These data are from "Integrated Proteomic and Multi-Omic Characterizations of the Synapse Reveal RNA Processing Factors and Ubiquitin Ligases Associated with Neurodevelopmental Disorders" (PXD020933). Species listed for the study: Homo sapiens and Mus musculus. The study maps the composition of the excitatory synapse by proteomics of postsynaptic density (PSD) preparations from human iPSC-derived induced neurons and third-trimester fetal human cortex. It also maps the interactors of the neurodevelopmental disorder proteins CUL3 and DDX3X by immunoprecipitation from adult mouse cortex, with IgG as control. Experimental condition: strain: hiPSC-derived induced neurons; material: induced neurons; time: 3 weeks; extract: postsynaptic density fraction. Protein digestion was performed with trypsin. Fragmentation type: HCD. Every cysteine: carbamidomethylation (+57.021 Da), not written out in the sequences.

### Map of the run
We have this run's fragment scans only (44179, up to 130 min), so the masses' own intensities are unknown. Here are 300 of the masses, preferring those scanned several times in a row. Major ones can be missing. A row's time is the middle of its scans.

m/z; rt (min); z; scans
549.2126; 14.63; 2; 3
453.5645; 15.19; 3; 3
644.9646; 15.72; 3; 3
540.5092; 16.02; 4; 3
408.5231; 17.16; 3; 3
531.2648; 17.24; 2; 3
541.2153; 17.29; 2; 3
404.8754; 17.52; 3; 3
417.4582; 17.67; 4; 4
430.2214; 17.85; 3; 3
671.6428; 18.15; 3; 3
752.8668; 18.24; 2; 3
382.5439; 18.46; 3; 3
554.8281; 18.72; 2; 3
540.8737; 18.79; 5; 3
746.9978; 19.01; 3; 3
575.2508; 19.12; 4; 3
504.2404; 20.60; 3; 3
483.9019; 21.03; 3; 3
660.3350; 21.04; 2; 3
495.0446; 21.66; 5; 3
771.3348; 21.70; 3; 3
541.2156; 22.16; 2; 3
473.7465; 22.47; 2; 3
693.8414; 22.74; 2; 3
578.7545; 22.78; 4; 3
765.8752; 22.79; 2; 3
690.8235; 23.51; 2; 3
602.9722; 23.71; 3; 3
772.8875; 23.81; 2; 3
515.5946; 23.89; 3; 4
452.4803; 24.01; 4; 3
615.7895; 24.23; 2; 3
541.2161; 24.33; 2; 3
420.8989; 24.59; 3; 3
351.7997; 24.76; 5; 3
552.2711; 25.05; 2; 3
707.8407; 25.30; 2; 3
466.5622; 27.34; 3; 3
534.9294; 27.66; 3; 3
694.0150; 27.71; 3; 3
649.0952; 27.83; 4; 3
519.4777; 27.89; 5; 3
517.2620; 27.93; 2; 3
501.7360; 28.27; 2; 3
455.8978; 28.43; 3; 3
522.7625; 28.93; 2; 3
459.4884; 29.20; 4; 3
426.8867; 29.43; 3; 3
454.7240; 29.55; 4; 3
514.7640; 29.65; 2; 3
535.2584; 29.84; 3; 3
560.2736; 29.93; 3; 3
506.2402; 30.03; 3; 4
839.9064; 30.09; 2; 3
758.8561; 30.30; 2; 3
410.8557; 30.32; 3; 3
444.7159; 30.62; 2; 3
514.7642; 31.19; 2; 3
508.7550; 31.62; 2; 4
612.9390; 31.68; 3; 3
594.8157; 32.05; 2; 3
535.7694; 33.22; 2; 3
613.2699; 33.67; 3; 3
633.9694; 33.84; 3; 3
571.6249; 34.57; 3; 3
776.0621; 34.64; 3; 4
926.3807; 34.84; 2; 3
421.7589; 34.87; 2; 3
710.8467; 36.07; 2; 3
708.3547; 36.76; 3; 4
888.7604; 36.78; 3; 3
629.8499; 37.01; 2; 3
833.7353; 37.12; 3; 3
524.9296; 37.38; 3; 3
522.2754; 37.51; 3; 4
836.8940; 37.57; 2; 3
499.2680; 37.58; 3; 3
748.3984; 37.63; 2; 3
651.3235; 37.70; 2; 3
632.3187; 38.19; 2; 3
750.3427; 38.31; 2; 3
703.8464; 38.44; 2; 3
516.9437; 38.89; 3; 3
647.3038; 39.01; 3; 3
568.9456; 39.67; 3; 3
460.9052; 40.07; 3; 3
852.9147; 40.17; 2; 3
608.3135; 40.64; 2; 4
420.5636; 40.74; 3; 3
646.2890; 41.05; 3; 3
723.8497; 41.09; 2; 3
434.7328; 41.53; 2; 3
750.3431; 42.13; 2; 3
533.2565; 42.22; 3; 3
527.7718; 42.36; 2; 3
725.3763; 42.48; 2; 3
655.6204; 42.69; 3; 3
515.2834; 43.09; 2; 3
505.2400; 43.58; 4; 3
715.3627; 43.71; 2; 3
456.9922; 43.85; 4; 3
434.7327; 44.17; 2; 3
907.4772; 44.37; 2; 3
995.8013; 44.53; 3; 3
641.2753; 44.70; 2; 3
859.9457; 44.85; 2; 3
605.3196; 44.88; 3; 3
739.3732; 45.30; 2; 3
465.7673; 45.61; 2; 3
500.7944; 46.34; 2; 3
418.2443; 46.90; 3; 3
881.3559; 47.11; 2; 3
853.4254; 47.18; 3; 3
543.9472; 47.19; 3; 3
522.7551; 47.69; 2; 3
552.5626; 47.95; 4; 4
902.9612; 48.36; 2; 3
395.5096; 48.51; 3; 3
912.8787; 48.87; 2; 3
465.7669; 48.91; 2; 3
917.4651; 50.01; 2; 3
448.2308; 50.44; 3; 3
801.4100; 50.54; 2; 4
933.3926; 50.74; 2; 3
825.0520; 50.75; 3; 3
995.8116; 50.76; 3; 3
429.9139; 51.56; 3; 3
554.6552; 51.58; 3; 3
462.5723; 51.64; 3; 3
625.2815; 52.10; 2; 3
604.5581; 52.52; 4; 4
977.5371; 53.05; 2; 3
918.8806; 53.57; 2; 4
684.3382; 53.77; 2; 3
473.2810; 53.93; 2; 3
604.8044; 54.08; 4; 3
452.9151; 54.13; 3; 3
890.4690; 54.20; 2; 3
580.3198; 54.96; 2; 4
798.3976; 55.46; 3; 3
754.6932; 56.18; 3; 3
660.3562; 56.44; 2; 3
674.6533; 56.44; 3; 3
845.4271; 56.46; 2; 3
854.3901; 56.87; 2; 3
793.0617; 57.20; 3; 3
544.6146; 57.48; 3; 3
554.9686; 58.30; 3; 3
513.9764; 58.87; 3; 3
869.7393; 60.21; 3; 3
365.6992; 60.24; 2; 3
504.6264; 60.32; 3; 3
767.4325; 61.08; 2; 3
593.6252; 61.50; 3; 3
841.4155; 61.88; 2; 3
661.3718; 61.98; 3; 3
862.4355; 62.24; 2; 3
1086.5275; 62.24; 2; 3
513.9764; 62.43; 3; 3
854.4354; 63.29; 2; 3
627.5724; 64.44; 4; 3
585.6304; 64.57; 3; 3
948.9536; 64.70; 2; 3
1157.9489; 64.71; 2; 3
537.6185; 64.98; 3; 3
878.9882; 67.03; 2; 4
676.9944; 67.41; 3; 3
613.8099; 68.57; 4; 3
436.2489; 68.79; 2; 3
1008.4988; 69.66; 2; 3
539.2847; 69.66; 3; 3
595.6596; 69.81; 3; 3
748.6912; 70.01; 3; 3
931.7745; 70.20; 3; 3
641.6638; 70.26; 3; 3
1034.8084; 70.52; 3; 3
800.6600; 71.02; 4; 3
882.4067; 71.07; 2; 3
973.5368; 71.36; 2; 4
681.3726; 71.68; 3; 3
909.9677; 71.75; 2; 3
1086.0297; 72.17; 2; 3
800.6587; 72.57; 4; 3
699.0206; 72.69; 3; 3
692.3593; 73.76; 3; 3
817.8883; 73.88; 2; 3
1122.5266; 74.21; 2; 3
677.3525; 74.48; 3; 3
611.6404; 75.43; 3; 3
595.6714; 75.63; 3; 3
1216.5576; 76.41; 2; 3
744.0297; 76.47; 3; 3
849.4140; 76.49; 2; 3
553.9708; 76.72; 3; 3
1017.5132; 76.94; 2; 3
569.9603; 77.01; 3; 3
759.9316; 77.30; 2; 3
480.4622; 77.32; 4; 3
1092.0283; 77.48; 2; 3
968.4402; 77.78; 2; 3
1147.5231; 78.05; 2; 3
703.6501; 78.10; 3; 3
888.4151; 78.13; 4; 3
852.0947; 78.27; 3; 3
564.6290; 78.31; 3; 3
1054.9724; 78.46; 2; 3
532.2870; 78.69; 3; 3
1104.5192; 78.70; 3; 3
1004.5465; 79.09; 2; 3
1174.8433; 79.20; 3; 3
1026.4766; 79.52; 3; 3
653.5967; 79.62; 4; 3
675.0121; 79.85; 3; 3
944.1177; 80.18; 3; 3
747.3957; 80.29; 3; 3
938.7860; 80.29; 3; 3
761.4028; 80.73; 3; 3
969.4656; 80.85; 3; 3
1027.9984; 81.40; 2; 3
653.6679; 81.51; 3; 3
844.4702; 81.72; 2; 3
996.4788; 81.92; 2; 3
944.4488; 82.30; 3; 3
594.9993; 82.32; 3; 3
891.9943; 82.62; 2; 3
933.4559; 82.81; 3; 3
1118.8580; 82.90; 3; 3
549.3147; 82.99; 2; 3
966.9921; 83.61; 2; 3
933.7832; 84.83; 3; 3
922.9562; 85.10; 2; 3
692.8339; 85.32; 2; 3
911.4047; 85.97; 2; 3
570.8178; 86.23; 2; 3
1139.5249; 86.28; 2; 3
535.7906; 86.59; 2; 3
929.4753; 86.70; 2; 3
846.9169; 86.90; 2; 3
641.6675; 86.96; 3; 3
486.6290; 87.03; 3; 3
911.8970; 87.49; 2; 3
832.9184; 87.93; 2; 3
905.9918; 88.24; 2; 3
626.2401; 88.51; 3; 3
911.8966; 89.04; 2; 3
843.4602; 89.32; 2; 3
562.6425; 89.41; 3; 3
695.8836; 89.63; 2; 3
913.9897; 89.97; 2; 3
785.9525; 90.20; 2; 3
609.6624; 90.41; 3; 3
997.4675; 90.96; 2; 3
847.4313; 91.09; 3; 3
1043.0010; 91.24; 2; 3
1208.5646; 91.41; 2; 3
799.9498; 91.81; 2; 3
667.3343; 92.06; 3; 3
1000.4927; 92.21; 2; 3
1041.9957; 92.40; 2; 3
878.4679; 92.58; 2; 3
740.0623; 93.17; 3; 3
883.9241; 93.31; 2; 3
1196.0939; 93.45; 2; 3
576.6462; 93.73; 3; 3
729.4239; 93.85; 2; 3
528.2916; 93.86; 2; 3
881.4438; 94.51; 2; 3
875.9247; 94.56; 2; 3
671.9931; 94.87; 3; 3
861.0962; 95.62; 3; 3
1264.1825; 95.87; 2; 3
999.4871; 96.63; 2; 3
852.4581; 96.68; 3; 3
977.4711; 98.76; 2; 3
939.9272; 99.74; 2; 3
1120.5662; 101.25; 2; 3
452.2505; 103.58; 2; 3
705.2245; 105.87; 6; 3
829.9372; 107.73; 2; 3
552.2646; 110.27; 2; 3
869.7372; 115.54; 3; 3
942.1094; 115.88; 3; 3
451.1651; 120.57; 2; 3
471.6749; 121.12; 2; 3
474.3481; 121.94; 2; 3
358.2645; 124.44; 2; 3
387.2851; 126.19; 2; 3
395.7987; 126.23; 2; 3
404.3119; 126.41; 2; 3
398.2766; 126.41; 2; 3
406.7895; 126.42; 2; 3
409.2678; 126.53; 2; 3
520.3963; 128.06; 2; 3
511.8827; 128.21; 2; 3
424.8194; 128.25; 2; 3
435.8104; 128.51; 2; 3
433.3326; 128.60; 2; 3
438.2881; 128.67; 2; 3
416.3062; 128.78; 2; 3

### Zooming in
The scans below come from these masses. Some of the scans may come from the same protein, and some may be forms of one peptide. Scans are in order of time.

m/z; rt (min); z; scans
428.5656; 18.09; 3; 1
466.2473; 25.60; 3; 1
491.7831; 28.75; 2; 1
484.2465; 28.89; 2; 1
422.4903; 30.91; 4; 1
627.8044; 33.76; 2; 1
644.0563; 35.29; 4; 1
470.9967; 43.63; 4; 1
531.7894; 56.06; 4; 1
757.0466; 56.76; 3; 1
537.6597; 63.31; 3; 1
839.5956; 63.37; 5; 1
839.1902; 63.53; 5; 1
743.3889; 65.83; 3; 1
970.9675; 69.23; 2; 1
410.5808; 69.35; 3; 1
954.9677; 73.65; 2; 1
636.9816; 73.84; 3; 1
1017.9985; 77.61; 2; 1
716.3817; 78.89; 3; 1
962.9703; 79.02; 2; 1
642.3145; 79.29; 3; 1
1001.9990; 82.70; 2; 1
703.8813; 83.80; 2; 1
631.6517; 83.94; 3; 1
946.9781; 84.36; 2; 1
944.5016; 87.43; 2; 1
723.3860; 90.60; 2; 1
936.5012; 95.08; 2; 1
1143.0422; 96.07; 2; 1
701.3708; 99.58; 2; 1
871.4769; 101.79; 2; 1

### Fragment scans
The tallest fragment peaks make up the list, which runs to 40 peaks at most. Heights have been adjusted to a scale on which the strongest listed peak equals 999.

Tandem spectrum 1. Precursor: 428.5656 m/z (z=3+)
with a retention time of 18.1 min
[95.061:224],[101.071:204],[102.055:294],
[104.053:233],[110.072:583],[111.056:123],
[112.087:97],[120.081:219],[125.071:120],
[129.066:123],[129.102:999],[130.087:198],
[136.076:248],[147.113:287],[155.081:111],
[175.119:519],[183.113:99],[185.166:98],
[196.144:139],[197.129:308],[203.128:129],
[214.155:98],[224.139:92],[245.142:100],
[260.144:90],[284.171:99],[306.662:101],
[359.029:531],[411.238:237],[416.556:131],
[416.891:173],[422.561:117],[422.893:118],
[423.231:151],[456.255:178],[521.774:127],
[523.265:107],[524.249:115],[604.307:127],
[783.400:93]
Suggested sequence: QIMKEIQEHK
Confidence: high
Source protein: Septin-7 (SEPTIN7, Q16181)
Labelled peaks:
- 147.113: y1+
- 284.171: y2+
- 783.400: y6+
- 456.255: y7++
- 521.774: y8++
- 129.102: y1-H2O+
- 130.087: y1-NH3+
- 523.265: y4-H2O+
- 524.249: y4-NH3+
- 224.139: b2-H2O+
- 306.662: b5-H2O++
- 101.071: a1+
- 214.155: a2+
- 422.561: p-H2O+++
- 422.893: p-NH3+++
- 102.055: E immonium
- 104.053: M immonium
- 110.072: H immonium
- 423.231: p-NH3+++ iso1

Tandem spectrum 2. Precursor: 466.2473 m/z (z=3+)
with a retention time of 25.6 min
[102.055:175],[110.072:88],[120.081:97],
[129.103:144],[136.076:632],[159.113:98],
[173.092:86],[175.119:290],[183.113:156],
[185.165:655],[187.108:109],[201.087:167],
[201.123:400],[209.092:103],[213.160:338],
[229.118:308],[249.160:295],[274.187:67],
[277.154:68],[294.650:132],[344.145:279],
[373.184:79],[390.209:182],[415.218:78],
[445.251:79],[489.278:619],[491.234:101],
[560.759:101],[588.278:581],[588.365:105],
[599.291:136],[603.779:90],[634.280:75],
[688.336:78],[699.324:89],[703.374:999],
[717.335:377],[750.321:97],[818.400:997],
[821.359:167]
Suggested sequence: no peptide assigned

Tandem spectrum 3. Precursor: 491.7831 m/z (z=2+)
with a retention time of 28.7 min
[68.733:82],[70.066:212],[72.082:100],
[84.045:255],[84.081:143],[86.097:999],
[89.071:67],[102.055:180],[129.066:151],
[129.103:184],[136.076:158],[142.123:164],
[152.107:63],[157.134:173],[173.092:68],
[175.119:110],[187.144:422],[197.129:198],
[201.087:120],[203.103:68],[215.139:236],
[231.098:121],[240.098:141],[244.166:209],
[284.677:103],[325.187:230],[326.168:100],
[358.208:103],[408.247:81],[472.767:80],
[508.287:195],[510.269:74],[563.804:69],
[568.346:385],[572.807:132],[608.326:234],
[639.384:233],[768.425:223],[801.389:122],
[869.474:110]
Suggested sequence: TLEEILHK
Confidence: very low
Source protein: Capping protein, Arp2/3 and myosin-I linker protein 3 (CARMIL3, Q8ND23), if the peptide is right
Labelled peaks:
- 639.384: y5+
- 768.425: y6+
- 215.139: b2+
- 129.103: y1-H2O+
- 197.129: b2-H2O+
- 326.168: b3-H2O+
- 187.144: a2+
- 84.045: E-H2O immonium
- 84.081: K-NH3 immonium
- 86.097: L/I immonium
- 102.055: E immonium

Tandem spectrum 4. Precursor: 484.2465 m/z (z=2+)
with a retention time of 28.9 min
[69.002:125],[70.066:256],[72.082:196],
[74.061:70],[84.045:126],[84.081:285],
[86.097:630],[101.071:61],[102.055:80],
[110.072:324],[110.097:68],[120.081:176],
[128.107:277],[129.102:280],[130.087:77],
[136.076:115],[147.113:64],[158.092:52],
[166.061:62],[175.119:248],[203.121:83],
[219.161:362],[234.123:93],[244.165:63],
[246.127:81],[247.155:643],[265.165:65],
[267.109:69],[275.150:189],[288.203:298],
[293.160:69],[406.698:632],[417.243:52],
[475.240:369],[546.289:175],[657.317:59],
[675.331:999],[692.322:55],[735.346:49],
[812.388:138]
Suggested sequence: [Acetyl]-LHEEAAQK
Confidence: high
Source protein: Zinc finger protein 578 (ZNF578, Q96N58)
Labelled peaks:
- 147.113: y1+
- 417.243: y4+
- 546.289: y5+
- 675.331: y6+
- 812.388: y7+
- 406.698: y7++
- 293.160: b2+
- 129.102: y1-H2O+
- 130.087: y1-NH3+
- 657.317: y6-H2O+
- 275.150: b2-H2O+
- 128.107: a1+
- 265.165: a2+
- 475.240: p-H2O++
- 267.109: HE internal
- 84.045: E-H2O immonium
- 84.081: K-NH3 immonium
- 86.097: L/I immonium
- 101.071: Q immonium
- 102.055: E immonium
- 110.072: H immonium

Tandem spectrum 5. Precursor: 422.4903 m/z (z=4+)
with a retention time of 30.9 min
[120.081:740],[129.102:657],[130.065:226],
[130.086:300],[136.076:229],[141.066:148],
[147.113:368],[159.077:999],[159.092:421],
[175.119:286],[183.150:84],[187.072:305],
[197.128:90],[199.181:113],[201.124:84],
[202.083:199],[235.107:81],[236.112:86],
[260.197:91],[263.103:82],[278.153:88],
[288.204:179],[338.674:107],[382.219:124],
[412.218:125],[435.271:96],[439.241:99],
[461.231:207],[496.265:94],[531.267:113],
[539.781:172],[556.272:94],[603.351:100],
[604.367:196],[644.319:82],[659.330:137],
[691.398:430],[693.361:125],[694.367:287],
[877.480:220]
Suggested sequence: LKKPADIPNRFEMK
Confidence: fairly high
Source protein: E3 ubiquitin-protein ligase NEDD4-like (NEDD4L, Q96PU5)
Labelled peaks:
- 147.113: y1+
- 278.153: y2+
- 461.231: y7++
- 659.330: y11++
- 129.102: y1-H2O+
- 130.086: y1-NH3+
- 412.218: KPAD internal
- 644.319: PNRFE internal
- 120.081: F immonium

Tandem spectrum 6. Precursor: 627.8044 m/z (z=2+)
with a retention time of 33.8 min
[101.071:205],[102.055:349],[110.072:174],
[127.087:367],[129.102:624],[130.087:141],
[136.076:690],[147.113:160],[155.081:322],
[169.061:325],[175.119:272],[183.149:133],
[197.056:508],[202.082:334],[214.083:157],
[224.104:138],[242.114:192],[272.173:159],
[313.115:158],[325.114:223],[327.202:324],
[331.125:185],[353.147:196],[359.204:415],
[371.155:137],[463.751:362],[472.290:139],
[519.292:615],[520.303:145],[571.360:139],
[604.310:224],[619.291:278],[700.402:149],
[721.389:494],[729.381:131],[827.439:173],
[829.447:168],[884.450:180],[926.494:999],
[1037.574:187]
Suggested sequence: GPSEYPTKNYV
Confidence: fairly high
Source protein: Claudin-6 (CLDN6, P56747)
Labelled peaks:
- 721.389: y6+
- 884.450: y7+
- 155.081: b2+
- 242.114: b3+
- 371.155: b4+
- 224.104: b3-H2O+
- 353.147: b4-H2O+
- 127.087: a2+
- 619.291: p-NH3++
- 327.202: PTK internal
- 604.310: PTKNY internal
- 102.055: E immonium
- 136.076: Y immonium

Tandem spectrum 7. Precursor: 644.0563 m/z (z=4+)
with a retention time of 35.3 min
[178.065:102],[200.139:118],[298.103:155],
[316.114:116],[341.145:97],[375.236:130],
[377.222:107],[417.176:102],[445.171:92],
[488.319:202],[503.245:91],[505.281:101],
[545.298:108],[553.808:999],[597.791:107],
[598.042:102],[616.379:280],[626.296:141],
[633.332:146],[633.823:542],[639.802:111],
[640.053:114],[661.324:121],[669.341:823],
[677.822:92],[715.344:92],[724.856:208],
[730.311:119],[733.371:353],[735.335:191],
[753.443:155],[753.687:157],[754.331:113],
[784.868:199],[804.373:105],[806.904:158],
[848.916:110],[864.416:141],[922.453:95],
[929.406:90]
Suggested sequence: ADKDYHFKVDNDENEHQLSLR
Confidence: high
Source protein: Nucleophosmin (NPM1, P06748)
Labelled peaks:
- 375.236: y3+
- 488.319: y4+
- 616.379: y5+
- 753.443: y6+
- 377.222: y6++
- 677.822: y11++
- 735.335: y12++
- 784.868: y13++
- 848.916: y14++
- 922.453: y15++
- 715.344: y17+++
- 753.687: y18+++
- 626.296: y20++++
- 730.311: b6+
- 503.245: b8++
- 639.802: p-NH3++++
- 640.053: p-NH3++++ iso1

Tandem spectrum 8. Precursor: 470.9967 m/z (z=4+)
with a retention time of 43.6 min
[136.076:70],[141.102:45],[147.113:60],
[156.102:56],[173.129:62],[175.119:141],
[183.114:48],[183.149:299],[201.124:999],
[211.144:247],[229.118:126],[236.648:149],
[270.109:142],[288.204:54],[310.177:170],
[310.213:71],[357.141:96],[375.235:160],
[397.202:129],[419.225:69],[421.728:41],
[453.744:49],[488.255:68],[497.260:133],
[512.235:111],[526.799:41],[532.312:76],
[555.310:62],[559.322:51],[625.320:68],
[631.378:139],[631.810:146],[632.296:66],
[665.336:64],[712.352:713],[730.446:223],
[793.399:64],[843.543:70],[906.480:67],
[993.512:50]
Suggested sequence: IEREHQISPGDFPSLR
Confidence: high
Source protein: EH domain-containing protein 1 (EHD1, Q9H4M9)
Labelled peaks:
- 175.119: y1+
- 288.204: y2+
- 375.235: y3+
- 236.648: y4++
- 665.336: b5+
- 793.399: b6+
- 397.202: b6++
- 906.480: b7+
- 453.744: b7++
- 993.512: b8+
- 497.260: b8++
- 631.810: b11++
- 270.109: PGD internal
- 357.141: SPGD internal

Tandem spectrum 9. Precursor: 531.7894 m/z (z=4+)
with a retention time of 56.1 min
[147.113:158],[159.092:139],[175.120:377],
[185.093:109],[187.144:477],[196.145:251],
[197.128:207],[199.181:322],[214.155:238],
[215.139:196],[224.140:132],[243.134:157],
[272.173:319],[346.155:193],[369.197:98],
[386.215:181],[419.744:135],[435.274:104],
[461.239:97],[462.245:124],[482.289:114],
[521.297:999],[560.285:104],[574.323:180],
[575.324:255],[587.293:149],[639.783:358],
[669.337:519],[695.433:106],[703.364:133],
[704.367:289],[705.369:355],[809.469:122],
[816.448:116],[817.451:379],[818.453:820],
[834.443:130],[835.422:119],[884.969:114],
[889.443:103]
Suggested sequence: LLETTEEDKQKNFLFLR
Confidence: fairly high
Source protein: tRNA methyltransferase 10 homolog C (TRMT10C, Q7L0Y3)
Labelled peaks:
- 175.120: y1+
- 435.274: y3+
- 695.433: y5+
- 809.469: y6+
- 834.443: y13++
- 884.969: y14++
- 199.181: a2+

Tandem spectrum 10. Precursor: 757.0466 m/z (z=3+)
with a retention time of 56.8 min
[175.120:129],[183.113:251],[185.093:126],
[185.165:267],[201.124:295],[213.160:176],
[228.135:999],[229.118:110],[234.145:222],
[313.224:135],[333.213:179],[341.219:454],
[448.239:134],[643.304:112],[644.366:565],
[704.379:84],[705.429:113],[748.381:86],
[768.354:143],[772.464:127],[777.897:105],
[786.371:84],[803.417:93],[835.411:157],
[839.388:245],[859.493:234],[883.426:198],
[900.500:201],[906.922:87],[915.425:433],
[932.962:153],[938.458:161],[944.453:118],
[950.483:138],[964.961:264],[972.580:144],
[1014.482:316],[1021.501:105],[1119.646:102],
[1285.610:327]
Suggested sequence: GAVLVCDM[Oxidation]SSNFLSKPVDVSK
Confidence: high
Source protein: Phosphoserine aminotransferase (PSAT1, Q9Y617)
Labelled peaks:
- 234.145: y2+
- 333.213: y3+
- 448.239: y4+
- 644.366: y6+
- 772.464: y7+
- 859.493: y8+
- 972.580: y9+
- 1119.646: y10+
- 704.379: y13++
- 777.897: y14++
- 835.411: y15++
- 915.425: y16++
- 964.961: y17++
- 1021.501: y18++
- 228.135: b3+
- 341.219: b4+
- 883.426: y16-CH4SO++
- 932.962: y17-CH4SO++
- 313.224: a4+
- 183.113: LS-H2O internal
- 185.165: VL-CO internal
- 201.124: LS internal
- 213.160: VL internal

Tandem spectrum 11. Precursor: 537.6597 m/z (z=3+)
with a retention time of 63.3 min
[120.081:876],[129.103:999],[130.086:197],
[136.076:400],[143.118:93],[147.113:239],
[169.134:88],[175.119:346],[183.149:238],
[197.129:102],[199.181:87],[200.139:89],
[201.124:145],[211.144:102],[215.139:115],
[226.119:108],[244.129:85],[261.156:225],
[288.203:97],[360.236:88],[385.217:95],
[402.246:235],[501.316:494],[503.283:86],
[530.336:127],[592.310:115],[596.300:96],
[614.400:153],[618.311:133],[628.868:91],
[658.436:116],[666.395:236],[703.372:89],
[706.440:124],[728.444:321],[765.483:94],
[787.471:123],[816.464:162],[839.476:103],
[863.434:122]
Suggested sequence: LTKIEGLQNLVNLR
Confidence: high
Source protein: Protein phosphatase 1 regulatory subunit 7 (PPP1R7, Q15435)
Labelled peaks:
- 175.119: y1+
- 288.203: y2+
- 402.246: y3+
- 501.316: y4+
- 614.400: y5+
- 728.444: y6+
- 215.139: b2+
- 385.217: y3-NH3+
- 839.476: y7-NH3+
- 197.129: b2-H2O+

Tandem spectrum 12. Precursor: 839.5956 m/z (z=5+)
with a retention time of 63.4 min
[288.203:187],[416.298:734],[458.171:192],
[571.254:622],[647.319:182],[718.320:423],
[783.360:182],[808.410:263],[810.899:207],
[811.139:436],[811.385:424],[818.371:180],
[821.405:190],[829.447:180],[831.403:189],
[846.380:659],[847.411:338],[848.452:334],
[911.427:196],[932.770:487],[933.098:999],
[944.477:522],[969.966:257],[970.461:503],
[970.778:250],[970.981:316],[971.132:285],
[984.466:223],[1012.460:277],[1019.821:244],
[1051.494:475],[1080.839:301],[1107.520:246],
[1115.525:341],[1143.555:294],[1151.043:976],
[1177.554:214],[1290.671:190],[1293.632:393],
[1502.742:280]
Suggested sequence: CLGSLFSM[Oxidation]LHQACRNVAQYNANHPDFPMQIEQLER picked at isotope +3
Confidence: low
Not ruled out: CLGSLFSM[Oxidation]LHQACRN[Deamidated]VAQYNANHPDFPMQIEQLER picked at isotope +2 (very low)
The extra dalton could be deamidation or an isotope peak.
Source protein: Cytoplasmic dynein 1 heavy chain 1 (DYNC1H1, Q14204), if the peptide is right
Labelled peaks, assuming the first:
- 1290.671: y10+
- 1502.742: y12+
- 969.966: y16++
- 1051.494: y17++
- 1115.525: y18++
- 1151.043: y19++
- 970.461: y16++ iso1

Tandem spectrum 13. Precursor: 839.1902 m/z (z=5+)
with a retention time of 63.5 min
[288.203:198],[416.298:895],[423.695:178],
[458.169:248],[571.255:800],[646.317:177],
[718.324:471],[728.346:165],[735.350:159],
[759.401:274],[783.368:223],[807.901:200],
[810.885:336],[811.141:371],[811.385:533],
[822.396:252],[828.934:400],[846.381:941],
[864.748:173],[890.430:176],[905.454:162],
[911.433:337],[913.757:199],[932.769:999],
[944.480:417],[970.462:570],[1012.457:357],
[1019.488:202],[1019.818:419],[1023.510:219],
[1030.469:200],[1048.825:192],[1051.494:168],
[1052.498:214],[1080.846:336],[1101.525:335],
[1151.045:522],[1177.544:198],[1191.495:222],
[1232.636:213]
Suggested sequence: not identified

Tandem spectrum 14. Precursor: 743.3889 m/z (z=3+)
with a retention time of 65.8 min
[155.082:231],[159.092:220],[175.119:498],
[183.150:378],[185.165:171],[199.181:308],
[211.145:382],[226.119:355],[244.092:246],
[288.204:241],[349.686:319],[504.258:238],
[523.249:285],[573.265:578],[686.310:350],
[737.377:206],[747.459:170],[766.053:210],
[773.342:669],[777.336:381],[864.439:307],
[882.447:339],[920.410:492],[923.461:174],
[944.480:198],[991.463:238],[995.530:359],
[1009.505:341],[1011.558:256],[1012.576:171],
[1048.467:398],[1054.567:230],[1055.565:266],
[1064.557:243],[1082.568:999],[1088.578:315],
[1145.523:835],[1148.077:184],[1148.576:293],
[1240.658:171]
Suggested sequence: [Delta:H(2)C(2)]-LATALQKLEEAEKAADESER
Confidence: very low
Source protein: Isoform 2 of Tropomyosin alpha-3 chain (TPM3, P06753-2) (or a close relative), if the peptide is right
Labelled peaks:
- 175.119: y1+
- 777.336: y7+
- 923.461: y16++
- 1009.505: y18++
- 211.145: b2+
- 183.150: a2+
- 737.377: p-H2O+++

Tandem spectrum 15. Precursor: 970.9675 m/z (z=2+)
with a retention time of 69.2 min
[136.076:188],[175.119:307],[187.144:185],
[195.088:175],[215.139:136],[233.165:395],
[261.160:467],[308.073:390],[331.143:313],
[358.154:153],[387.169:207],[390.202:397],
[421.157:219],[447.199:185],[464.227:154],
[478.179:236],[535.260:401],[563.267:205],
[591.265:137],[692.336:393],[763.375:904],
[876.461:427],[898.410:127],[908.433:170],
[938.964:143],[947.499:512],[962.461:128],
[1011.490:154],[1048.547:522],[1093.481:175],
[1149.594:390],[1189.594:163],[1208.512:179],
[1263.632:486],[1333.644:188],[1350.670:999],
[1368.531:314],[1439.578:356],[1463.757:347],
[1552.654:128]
Suggested sequence: AVCM[Oxidation]LSNTTAIVEAW[Dioxidation]AR
Confidence: fairly high
Source protein: Tubulin alpha chain-like 3 (Tubal3, Q3UX10, Mus musculus)
Labelled peaks:
- 175.119: y1+
- 464.227: y3+
- 535.260: y4+
- 763.375: y6+
- 876.461: y7+
- 947.499: y8+
- 1048.547: y9+
- 1149.594: y10+
- 1263.632: y11+
- 1350.670: y12+
- 1463.757: y13+
- 331.143: b3+
- 478.179: b4+
- 591.265: b5+
- 447.199: y3-NH3+
- 1333.644: y12-NH3+
- 563.267: a5+
- 938.964: p-CH4SO++
- 962.461: p-NH3++
- 308.073: CM[Oxidation] internal
- 421.157: CM[Oxidation]L internal

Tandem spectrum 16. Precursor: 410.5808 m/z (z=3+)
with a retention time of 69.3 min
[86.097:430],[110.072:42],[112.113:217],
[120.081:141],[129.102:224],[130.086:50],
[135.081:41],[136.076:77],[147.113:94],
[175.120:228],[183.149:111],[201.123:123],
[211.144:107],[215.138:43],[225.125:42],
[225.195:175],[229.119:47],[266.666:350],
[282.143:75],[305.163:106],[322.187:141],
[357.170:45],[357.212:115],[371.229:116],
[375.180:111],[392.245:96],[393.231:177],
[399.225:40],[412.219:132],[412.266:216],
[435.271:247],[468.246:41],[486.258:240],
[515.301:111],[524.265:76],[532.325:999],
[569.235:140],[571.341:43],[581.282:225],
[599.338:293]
Suggested sequence: DIKEIVPLFR
Confidence: high
Source protein: T-complex protein 11-like protein 1 (TCP11L1, Q9NUJ3)
Labelled peaks:
- 175.120: y1+
- 322.187: y2+
- 435.271: y3+
- 532.325: y4+
- 266.666: y4++
- 229.119: b2+
- 357.212: b3+
- 486.258: b4+
- 599.338: b5+
- 305.163: y2-NH3+
- 515.301: y4-NH3+
- 468.246: b4-H2O+
- 201.123: a2+
- 183.149: PL-CO internal
- 211.144: PL internal
- 371.229: IKE internal
- 86.097: L/I immonium
- 120.081: F immonium

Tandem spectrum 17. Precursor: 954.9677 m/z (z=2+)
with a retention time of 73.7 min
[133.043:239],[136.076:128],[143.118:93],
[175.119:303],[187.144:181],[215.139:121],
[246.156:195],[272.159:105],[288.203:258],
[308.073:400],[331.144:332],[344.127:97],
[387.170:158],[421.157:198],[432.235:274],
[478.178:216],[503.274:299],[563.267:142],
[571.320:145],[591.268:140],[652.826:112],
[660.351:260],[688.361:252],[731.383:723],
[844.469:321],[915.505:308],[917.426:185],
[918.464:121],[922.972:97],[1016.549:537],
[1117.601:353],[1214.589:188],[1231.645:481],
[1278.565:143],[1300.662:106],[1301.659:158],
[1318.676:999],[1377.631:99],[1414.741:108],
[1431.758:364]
Relative to scan 15, this peptide measures about 32.00 Da lighter. The peaks in common include that scan's b3+, b4+, b5+ and y1+. Shifted by that mass: that scan's y3+ to 432.235, y4+ to 503.274, y6+ to 731.383, y7+ to 844.469, y8+ to 915.505.
Suggested sequence: AVCM[Oxidation]LSNTTAIVEAWAR
Confidence: high
Source protein: Tubulin alpha chain-like 3 (Tubal3, Q3UX10, Mus musculus)
Labelled peaks:
- 175.119: y1+
- 246.156: y2+
- 432.235: y3+
- 503.274: y4+
- 731.383: y6+
- 844.469: y7+
- 915.505: y8+
- 1016.549: y9+
- 1117.601: y10+
- 1231.645: y11+
- 1318.676: y12+
- 1431.758: y13+
- 331.144: b3+
- 478.178: b4+
- 591.268: b5+
- 1300.662: y12-H2O+
- 1301.659: y12-NH3+
- 1414.741: y13-NH3+
- 143.118: a2+
- 563.267: a5+
- 922.972: p-CH4SO++
- 308.073: CM[Oxidation] internal
- 421.157: CM[Oxidation]L internal
- 133.043: C(cam) immonium
Probably mixed in: TLGLYGKDQQEAALVDM[Oxidation]VNDGVEDLR/3 at m/z 955.81, with b2+ 215.139, b3+ 272.159, y2+ 288.203, y6+ 688.361, y11+ 1278.565, y12+ 1377.631

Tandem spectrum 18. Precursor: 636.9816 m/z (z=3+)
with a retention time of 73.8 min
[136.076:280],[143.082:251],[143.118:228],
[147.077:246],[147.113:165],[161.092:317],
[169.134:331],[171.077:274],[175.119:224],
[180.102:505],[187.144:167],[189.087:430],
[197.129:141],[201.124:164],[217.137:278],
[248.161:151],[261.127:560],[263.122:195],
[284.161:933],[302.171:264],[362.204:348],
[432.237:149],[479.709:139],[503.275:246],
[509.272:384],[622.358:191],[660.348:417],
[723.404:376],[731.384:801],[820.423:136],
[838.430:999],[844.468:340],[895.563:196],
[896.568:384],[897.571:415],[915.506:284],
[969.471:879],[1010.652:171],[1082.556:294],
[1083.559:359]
Same neutral mass as scan 17, in a different charge state and at about the same time. Recurring here: that scan's y1+, y3+, y4+, y6+, y7+ and y8+.
Suggested sequence: AVCM[Oxidation]LSNTTAIVEAWAR
Confidence: fairly high
Source protein: Tubulin alpha chain-like 3 (Tubal3, Q3UX10, Mus musculus)
Labelled peaks:
- 175.119: y1+
- 432.237: y3+
- 503.275: y4+
- 731.384: y6+
- 844.468: y7+
- 915.506: y8+
- 143.118: a2+
Probably mixed in: STLMDTLFNTK/2 at m/z 635.82, with y1+ 147.113, b2+ 189.087, y2+ 248.161, b3+ 302.171, y3+ 362.204, y4+ 509.272, y5+ 622.358, y6+ 723.404, y7+ 838.430, y8+ 969.471, y9+ 1082.556

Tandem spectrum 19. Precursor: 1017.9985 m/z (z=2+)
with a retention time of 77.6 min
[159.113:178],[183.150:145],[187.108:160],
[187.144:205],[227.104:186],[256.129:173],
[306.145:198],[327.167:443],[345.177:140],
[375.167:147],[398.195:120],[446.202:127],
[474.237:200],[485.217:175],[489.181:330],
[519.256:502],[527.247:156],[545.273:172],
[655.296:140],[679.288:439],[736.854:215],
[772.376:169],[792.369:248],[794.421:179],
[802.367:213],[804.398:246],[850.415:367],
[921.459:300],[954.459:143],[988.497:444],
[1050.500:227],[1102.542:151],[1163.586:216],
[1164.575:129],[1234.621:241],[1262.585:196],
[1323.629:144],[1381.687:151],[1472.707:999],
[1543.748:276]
Suggested sequence: SVSAFAPICNPVLCPW[Dioxidation]GK
Confidence: fairly high
Source protein: S-formylglutathione hydrolase (ESD, P10768)
Labelled peaks:
- 519.256: y4+
- 679.288: y5+
- 792.369: y6+
- 988.497: y8+
- 1102.542: y9+
- 1262.585: y10+
- 1472.707: y12+
- 736.854: y12++
- 1543.748: y13+
- 772.376: y13++
- 187.108: b2+
- 345.177: b4+
- 256.129: b3-H2O+
- 327.167: b4-H2O+
- 474.237: b5-H2O+
- 545.273: b6-H2O+
- 159.113: a2+
- 306.145: SAF internal
- 485.217: PICN internal

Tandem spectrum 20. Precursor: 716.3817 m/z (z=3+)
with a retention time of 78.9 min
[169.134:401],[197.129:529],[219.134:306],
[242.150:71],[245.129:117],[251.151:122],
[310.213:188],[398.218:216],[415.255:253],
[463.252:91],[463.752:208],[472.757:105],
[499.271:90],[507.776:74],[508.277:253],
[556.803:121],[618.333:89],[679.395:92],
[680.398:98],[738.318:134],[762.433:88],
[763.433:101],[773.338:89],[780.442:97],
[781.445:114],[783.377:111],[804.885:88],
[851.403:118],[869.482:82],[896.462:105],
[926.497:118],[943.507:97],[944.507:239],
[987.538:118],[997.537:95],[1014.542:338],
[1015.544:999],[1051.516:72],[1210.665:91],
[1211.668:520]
Suggested sequence: LQNLDALTNLTVLSM[Oxidation]QSNR
Confidence: fairly high
Source protein: Protein phosphatase 1 regulatory subunit 7 (PPP1R7, Q15435)
Labelled peaks:
- 738.318: y6+
- 851.403: y7+
- 1051.516: y9+
- 896.462: y16++
- 242.150: b2+
- 869.482: b8+

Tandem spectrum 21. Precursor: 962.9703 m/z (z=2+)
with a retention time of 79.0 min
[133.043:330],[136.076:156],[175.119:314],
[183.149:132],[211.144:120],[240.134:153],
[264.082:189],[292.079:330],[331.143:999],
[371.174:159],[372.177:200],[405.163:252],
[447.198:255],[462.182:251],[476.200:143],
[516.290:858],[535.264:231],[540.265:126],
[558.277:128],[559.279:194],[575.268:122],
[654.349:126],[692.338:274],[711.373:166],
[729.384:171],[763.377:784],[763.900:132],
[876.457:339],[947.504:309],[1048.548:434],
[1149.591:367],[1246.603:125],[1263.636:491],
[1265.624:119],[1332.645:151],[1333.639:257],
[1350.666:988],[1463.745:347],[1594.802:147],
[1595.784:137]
Against scan 15, the neutral mass is about 15.99 Da lighter. Recurring here: that scan's y6+, y7+, y8+, y9+, y10+, y11+, y12+ and y13+. Shifted by that mass: scan 15's b4+ to 462.182, b5+ to 575.268.
Suggested sequence: AVCMLSNTTAIVEAW[Dioxidation]AR
Confidence: fairly high
Source protein: Tubulin alpha chain-like 3 (Tubal3, Q3UX10, Mus musculus)
Labelled peaks:
- 175.119: y1+
- 535.264: y4+
- 763.377: y6+
- 876.457: y7+
- 947.504: y8+
- 1048.548: y9+
- 1149.591: y10+
- 1263.636: y11+
- 1350.666: y12+
- 1463.745: y13+
- 1594.802: y14+
- 331.143: b3+
- 462.182: b4+
- 575.268: b5+
- 447.198: y3-NH3+
- 1246.603: y11-NH3+
- 1332.645: y12-H2O+
- 1333.639: y12-NH3+
- 264.082: CM-CO internal
- 292.079: CM internal
- 405.163: CML internal
- 133.043: C(cam) immonium

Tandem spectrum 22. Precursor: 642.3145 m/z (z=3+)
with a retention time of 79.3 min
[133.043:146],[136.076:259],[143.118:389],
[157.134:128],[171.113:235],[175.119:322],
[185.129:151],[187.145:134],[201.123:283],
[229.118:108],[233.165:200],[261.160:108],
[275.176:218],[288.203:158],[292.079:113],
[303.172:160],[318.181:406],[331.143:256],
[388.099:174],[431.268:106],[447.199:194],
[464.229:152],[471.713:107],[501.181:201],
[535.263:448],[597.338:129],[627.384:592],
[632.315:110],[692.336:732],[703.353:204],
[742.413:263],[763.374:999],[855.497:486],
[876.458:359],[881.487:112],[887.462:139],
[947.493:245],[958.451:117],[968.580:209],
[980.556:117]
Same neutral mass as scan 21, in a different charge state and at about the same time. Shared peaks include scan 21's b3+, y1+, y4+, y6+, y7+ and y8+.
Suggested sequence: AVCMLSNTTAIVEAW[Dioxidation]AR
Confidence: fairly high
Source protein: Tubulin alpha chain-like 3 (Tubal3, Q3UX10, Mus musculus)
Labelled peaks:
- 175.119: y1+
- 464.229: y3+
- 535.263: y4+
- 763.374: y6+
- 876.458: y7+
- 947.493: y8+
- 632.315: y11++
- 171.113: b2+
- 331.143: b3+
- 447.199: y3-NH3+
- 143.118: a2+
- 133.043: C(cam) immonium

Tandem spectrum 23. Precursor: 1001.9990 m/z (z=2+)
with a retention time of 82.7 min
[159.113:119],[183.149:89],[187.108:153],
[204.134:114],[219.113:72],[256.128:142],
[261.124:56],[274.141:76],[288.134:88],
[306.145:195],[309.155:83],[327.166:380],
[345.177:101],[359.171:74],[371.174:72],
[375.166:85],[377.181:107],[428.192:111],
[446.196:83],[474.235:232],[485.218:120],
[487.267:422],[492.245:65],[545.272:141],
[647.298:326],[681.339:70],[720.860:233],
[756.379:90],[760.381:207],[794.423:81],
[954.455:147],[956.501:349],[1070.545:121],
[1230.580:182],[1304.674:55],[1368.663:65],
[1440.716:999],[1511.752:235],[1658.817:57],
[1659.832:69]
Against scan 19, this peptide measures about 32.00 Da lighter. Shared peaks include scan 19's b2+ and b4+. Moved by the same mass: that scan's y4+ to 487.267, y5+ to 647.298, y6+ to 760.381, y8+ to 956.501, y9+ to 1070.545.
Suggested sequence: SVSAFAPICNPVLCPWGK
Confidence: high
Source protein: S-formylglutathione hydrolase (ESD, P10768)
Labelled peaks:
- 204.134: y2+
- 487.267: y4+
- 647.298: y5+
- 760.381: y6+
- 956.501: y8+
- 1070.545: y9+
- 1230.580: y10+
- 1440.716: y12+
- 720.860: y12++
- 1511.752: y13+
- 756.379: y13++
- 1658.817: y14+
- 187.108: b2+
- 274.141: b3+
- 345.177: b4+
- 492.245: b5+
- 256.128: b3-H2O+
- 327.166: b4-H2O+
- 474.235: b5-H2O+
- 545.272: b6-H2O+
- 159.113: a2+
- 219.113: AF internal
- 288.134: SAF-H2O internal
- 306.145: SAF internal
- 371.174: PIC internal
- 377.181: SAFA internal
- 485.218: PICN internal
- 681.339: PICNPV internal
- 1659.832: y14+ iso1

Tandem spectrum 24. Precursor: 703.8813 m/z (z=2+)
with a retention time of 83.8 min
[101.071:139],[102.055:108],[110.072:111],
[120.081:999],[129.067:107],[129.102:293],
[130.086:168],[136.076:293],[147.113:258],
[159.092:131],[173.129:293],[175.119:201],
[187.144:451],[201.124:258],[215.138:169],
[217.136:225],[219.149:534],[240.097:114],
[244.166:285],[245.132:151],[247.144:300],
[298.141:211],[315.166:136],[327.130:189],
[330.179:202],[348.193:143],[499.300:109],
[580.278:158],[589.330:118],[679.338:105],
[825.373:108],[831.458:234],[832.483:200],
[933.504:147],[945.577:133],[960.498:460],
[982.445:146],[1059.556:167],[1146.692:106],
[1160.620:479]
Suggested sequence: FVTVEELLETAR
Confidence: high
Source protein: T-complex protein 11-like protein 1 (TCP11L1, Q9NUJ3)
Labelled peaks:
- 175.119: y1+
- 589.330: y5+
- 831.458: y7+
- 960.498: y8+
- 1160.620: y10+
- 247.144: b2+
- 348.193: b3+
- 330.179: b3-H2O+
- 219.149: a2+
- 173.129: VT-CO internal
- 201.124: VT internal
- 102.055: E immonium
- 120.081: F immonium

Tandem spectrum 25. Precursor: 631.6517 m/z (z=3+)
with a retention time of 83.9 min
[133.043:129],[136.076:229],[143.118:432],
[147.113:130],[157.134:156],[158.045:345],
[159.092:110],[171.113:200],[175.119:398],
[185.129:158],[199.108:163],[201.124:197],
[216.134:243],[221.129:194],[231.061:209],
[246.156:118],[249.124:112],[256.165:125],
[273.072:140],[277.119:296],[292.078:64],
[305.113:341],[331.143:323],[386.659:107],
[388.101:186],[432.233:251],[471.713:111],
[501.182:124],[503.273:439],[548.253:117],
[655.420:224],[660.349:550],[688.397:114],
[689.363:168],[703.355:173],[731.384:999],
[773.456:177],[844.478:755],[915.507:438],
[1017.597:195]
Compared with scan 17, this peptide measures about 15.99 Da lighter. The peaks in common include that scan's b3+, y1+, y2+, y3+, y4+, y6+ and y8+.
Suggested sequence: AVCMLSNTTAIVEAWAR
Confidence: high
Source protein: Tubulin alpha chain-like 3 (Tubal3, Q3UX10, Mus musculus)
Labelled peaks:
- 175.119: y1+
- 246.156: y2+
- 432.233: y3+
- 503.273: y4+
- 731.384: y6+
- 915.507: y8+
- 171.113: b2+
- 331.143: b3+
- 143.118: a2+
- 157.134: AI-CO internal
- 185.129: AI internal
- 201.124: LS internal
- 292.078: CM internal
- 133.043: C(cam) immonium
- 159.092: W immonium

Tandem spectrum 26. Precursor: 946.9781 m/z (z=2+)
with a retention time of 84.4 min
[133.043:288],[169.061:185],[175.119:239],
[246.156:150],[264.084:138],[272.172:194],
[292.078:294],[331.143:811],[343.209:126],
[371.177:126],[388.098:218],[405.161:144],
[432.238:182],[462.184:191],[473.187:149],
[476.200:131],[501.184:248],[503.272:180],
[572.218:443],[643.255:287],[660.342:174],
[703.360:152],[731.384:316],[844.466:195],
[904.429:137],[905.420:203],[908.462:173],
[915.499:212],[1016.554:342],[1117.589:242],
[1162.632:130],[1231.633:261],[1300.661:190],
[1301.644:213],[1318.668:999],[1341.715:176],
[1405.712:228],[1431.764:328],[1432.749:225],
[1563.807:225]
The same neutral mass as scan 25, in a different charge state and at about the same time. The peaks in common include that scan's b3+, y1+, y2+, y3+, y4+, y6+ and y8+.
Suggested sequence: AVCMLSNTTAIVEAWAR
Confidence: fairly high
Source protein: Tubulin alpha chain-like 3 (Tubal3, Q3UX10, Mus musculus)
Labelled peaks:
- 175.119: y1+
- 246.156: y2+
- 432.238: y3+
- 503.272: y4+
- 731.384: y6+
- 844.466: y7+
- 915.499: y8+
- 1016.554: y9+
- 1117.589: y10+
- 1231.633: y11+
- 1318.668: y12+
- 1431.764: y13+
- 331.143: b3+
- 462.184: b4+
- 1300.661: y12-H2O+
- 1301.644: y12-NH3+
- 264.084: CM-CO internal
- 292.078: CM internal
- 405.161: CML internal
- 133.043: C(cam) immonium

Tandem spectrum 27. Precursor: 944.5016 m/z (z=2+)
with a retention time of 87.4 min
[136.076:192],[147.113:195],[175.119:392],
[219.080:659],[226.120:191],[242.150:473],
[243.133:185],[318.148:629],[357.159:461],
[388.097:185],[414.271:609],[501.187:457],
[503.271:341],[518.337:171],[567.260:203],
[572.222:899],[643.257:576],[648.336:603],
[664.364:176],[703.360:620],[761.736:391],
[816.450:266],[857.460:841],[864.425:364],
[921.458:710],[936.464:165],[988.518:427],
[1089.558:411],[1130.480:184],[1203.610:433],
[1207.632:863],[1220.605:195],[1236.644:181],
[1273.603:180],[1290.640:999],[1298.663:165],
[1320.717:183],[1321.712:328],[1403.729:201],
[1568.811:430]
Suggested sequence: ELLQLADALGPSICM[Oxidation]LK
Confidence: fairly high
Source protein: Uridine 5'-monophosphate synthase (UMPS, P11172)
Labelled peaks:
- 147.113: y1+
- 567.260: y4+
- 864.425: y7+
- 921.458: y8+
- 1220.605: y11+
- 243.133: b2+
- 1321.712: b13+
- 1273.603: y12-H2O+

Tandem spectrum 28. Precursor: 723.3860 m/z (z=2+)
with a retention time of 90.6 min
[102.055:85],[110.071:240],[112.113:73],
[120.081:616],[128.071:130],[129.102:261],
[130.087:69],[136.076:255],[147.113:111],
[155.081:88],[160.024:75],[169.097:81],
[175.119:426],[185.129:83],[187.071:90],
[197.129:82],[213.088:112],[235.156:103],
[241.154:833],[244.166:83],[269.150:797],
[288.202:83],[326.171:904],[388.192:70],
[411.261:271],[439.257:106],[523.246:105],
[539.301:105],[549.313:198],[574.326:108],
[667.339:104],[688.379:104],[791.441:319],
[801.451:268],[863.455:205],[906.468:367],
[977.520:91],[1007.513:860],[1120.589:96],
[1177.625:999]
Suggested sequence: [Delta:H(2)C(2)]-LEGLTDEINFLR
Confidence: medium
Source protein: Keratin, type II cytoskeletal 8 (KRT8, P05787) (or a close relative), if the peptide is right
Labelled peaks:
- 175.119: y1+
- 288.202: y2+
- 549.313: y4+
- 791.441: y6+
- 906.468: y7+
- 1007.513: y8+
- 1120.589: y9+
- 1177.625: y10+
- 269.150: b2+
- 326.171: b3+
- 439.257: b4+
- 112.113: a1+
- 241.154: a2+
- 411.261: a4+
- 187.071: EG internal
- 102.055: E immonium
- 120.081: F immonium

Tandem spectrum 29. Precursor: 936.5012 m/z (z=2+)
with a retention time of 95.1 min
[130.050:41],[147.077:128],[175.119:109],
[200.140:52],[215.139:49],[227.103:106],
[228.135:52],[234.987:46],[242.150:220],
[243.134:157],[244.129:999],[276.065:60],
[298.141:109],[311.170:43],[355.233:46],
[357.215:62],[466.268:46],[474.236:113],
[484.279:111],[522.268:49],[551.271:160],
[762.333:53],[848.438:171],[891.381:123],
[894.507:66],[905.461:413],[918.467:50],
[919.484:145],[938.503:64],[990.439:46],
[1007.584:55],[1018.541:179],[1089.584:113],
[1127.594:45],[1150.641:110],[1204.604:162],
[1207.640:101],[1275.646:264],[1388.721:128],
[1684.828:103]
Against scan 27, the neutral mass is about 16.00 Da lighter. The peaks in common include that scan's b2+. Shifted by that mass: that scan's y4+ to 551.271, y7+ to 848.438, y8+ to 905.461, y11+ to 1204.604.
Suggested sequence: ELLQLADALGPSICMLK
Confidence: high
Source protein: Uridine 5'-monophosphate synthase (UMPS, P11172)
Labelled peaks:
- 551.271: y4+
- 848.438: y7+
- 905.461: y8+
- 1018.541: y9+
- 1089.584: y10+
- 1204.604: y11+
- 1275.646: y12+
- 1388.721: y13+
- 243.134: b2+
- 484.279: b4+
- 466.268: b4-H2O+
- 215.139: a2+
- 242.150: ALG internal
- 355.233: LLQ internal

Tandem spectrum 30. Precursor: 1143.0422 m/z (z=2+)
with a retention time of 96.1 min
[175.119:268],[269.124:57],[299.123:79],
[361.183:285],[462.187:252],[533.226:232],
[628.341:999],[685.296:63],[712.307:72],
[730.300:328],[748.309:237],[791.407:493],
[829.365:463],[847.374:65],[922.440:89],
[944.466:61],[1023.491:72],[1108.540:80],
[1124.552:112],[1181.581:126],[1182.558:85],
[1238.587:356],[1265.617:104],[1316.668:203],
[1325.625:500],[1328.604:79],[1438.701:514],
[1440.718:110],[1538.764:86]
Suggested sequence: not identified

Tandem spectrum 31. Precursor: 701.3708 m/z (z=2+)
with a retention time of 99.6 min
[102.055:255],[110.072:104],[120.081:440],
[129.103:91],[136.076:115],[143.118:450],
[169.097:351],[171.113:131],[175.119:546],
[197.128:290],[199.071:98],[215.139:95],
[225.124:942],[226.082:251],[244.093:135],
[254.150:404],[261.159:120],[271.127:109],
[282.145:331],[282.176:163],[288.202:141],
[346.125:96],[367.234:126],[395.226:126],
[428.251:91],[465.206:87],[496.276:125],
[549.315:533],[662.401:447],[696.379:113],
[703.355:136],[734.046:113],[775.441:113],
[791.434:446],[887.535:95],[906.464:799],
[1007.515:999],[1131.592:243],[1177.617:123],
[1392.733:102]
Suggested sequence: LE[Dehydrated]GLTDEINFLR
Confidence: fairly high
Source protein: Keratin, type II cytoskeletal 8 (KRT8, P05787) (or a close relative)
Labelled peaks:
- 175.119: y1+
- 288.202: y2+
- 549.315: y4+
- 662.401: y5+
- 791.434: y6+
- 906.464: y7+
- 1007.515: y8+
- 1177.617: y10+
- 225.124: b2+
- 282.145: b3+
- 395.226: b4+
- 496.276: b5+
- 197.128: a2+
- 254.150: a3+
- 367.234: a4+
- 143.118: GL-CO internal
- 171.113: GL internal
- 215.139: LT internal
- 261.159: FL internal
- 346.125: TDE internal
- 102.055: E immonium
- 120.081: F immonium

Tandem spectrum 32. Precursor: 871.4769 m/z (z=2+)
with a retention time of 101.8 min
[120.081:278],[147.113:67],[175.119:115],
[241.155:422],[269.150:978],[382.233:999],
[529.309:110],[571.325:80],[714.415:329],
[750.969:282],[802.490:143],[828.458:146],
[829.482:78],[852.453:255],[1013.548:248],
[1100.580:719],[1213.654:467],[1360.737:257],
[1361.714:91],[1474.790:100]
Suggested sequence: [Delta:H(2)C(2)]-ELLFLSNANPSLLER
Confidence: fairly high
Source protein: Small ribosomal subunit protein mS29 (DAP3, P51398)
Labelled peaks:
- 175.119: y1+
- 714.415: y6+
- 828.458: y7+
- 1013.548: y9+
- 1100.580: y10+
- 1213.654: y11+
- 1360.737: y12+
- 269.150: b2+
- 382.233: b3+
- 529.309: b4+
- 241.155: a2+
- 120.081: F immonium

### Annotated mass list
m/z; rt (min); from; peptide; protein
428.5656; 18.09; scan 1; QIMKEIQEHK; SEPTIN7
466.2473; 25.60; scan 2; unlabelled; -
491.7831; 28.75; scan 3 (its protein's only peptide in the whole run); TLEEILHK (only a guess); CARMIL3, if the peptide is right (rests on one peptide)
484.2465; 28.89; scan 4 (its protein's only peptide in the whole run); [Acetyl]-LHEEAAQK; ZNF578 (rests on one peptide)
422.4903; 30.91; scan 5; LKKPADIPNRFEMK; NEDD4L
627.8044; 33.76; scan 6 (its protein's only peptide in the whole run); GPSEYPTKNYV; CLDN6 (rests on one peptide)
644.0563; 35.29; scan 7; ADKDYHFKVDNDENEHQLSLR; NPM1
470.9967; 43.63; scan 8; IEREHQISPGDFPSLR; EHD1
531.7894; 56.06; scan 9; LLETTEEDKQKNFLFLR; TRMT10C
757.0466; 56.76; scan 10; GAVLVCDM[Oxidation]SSNFLSKPVDVSK; PSAT1
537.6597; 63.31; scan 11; LTKIEGLQNLVNLR; PPP1R7
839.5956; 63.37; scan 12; CLGSLFSM[Oxidation]LHQACRNVAQYNANHPDFPMQIEQLER picked at isotope +3 (only a guess); DYNC1H1, if the peptide is right
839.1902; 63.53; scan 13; unlabelled; -
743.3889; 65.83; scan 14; [Delta:H(2)C(2)]-LATALQKLEEAEKAADESER (only a guess); TPM3 (or a close relative), if the peptide is right
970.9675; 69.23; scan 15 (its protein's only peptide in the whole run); AVCM[Oxidation]LSNTTAIVEAW[Dioxidation]AR; Tubal3 (rests on one peptide)
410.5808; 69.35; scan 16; DIKEIVPLFR; TCP11L1
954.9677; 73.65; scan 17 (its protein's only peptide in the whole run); AVCM[Oxidation]LSNTTAIVEAWAR; Tubal3 (rests on one peptide)
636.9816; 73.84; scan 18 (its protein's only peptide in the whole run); AVCM[Oxidation]LSNTTAIVEAWAR; Tubal3 (rests on one peptide)
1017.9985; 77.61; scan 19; SVSAFAPICNPVLCPW[Dioxidation]GK; ESD
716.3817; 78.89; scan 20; LQNLDALTNLTVLSM[Oxidation]QSNR; PPP1R7
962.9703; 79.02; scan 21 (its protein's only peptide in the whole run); AVCMLSNTTAIVEAW[Dioxidation]AR; Tubal3 (rests on one peptide)
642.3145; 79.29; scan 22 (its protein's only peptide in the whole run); AVCMLSNTTAIVEAW[Dioxidation]AR; Tubal3 (rests on one peptide)
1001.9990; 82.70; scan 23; SVSAFAPICNPVLCPWGK; ESD
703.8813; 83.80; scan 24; FVTVEELLETAR; TCP11L1
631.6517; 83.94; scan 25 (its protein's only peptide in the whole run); AVCMLSNTTAIVEAWAR; Tubal3 (rests on one peptide)
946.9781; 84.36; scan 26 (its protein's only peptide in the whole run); AVCMLSNTTAIVEAWAR; Tubal3 (rests on one peptide)
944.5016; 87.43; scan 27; ELLQLADALGPSICM[Oxidation]LK; UMPS
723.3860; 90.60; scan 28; [Delta:H(2)C(2)]-LEGLTDEINFLR (uncertain); KRT8 (or a close relative), if the peptide is right
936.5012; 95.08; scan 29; ELLQLADALGPSICMLK; UMPS
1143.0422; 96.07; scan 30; unlabelled; -
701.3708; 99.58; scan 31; LE[Dehydrated]GLTDEINFLR; KRT8 (or a close relative)
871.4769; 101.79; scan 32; [Delta:H(2)C(2)]-ELLFLSNANPSLLER; DAP3

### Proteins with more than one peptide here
- Scans 11 and 20: 2 peptides of Protein phosphatase 1 regulatory subunit 7 (PPP1R7, Q15435). These scans cover residues 223-255 of its 360 residues.
- Scans 16 and 24: 2 peptides of T-complex protein 11-like protein 1 (TCP11L1, Q9NUJ3). These scans cover residues 60-71 and 204-213 of its 509 residues.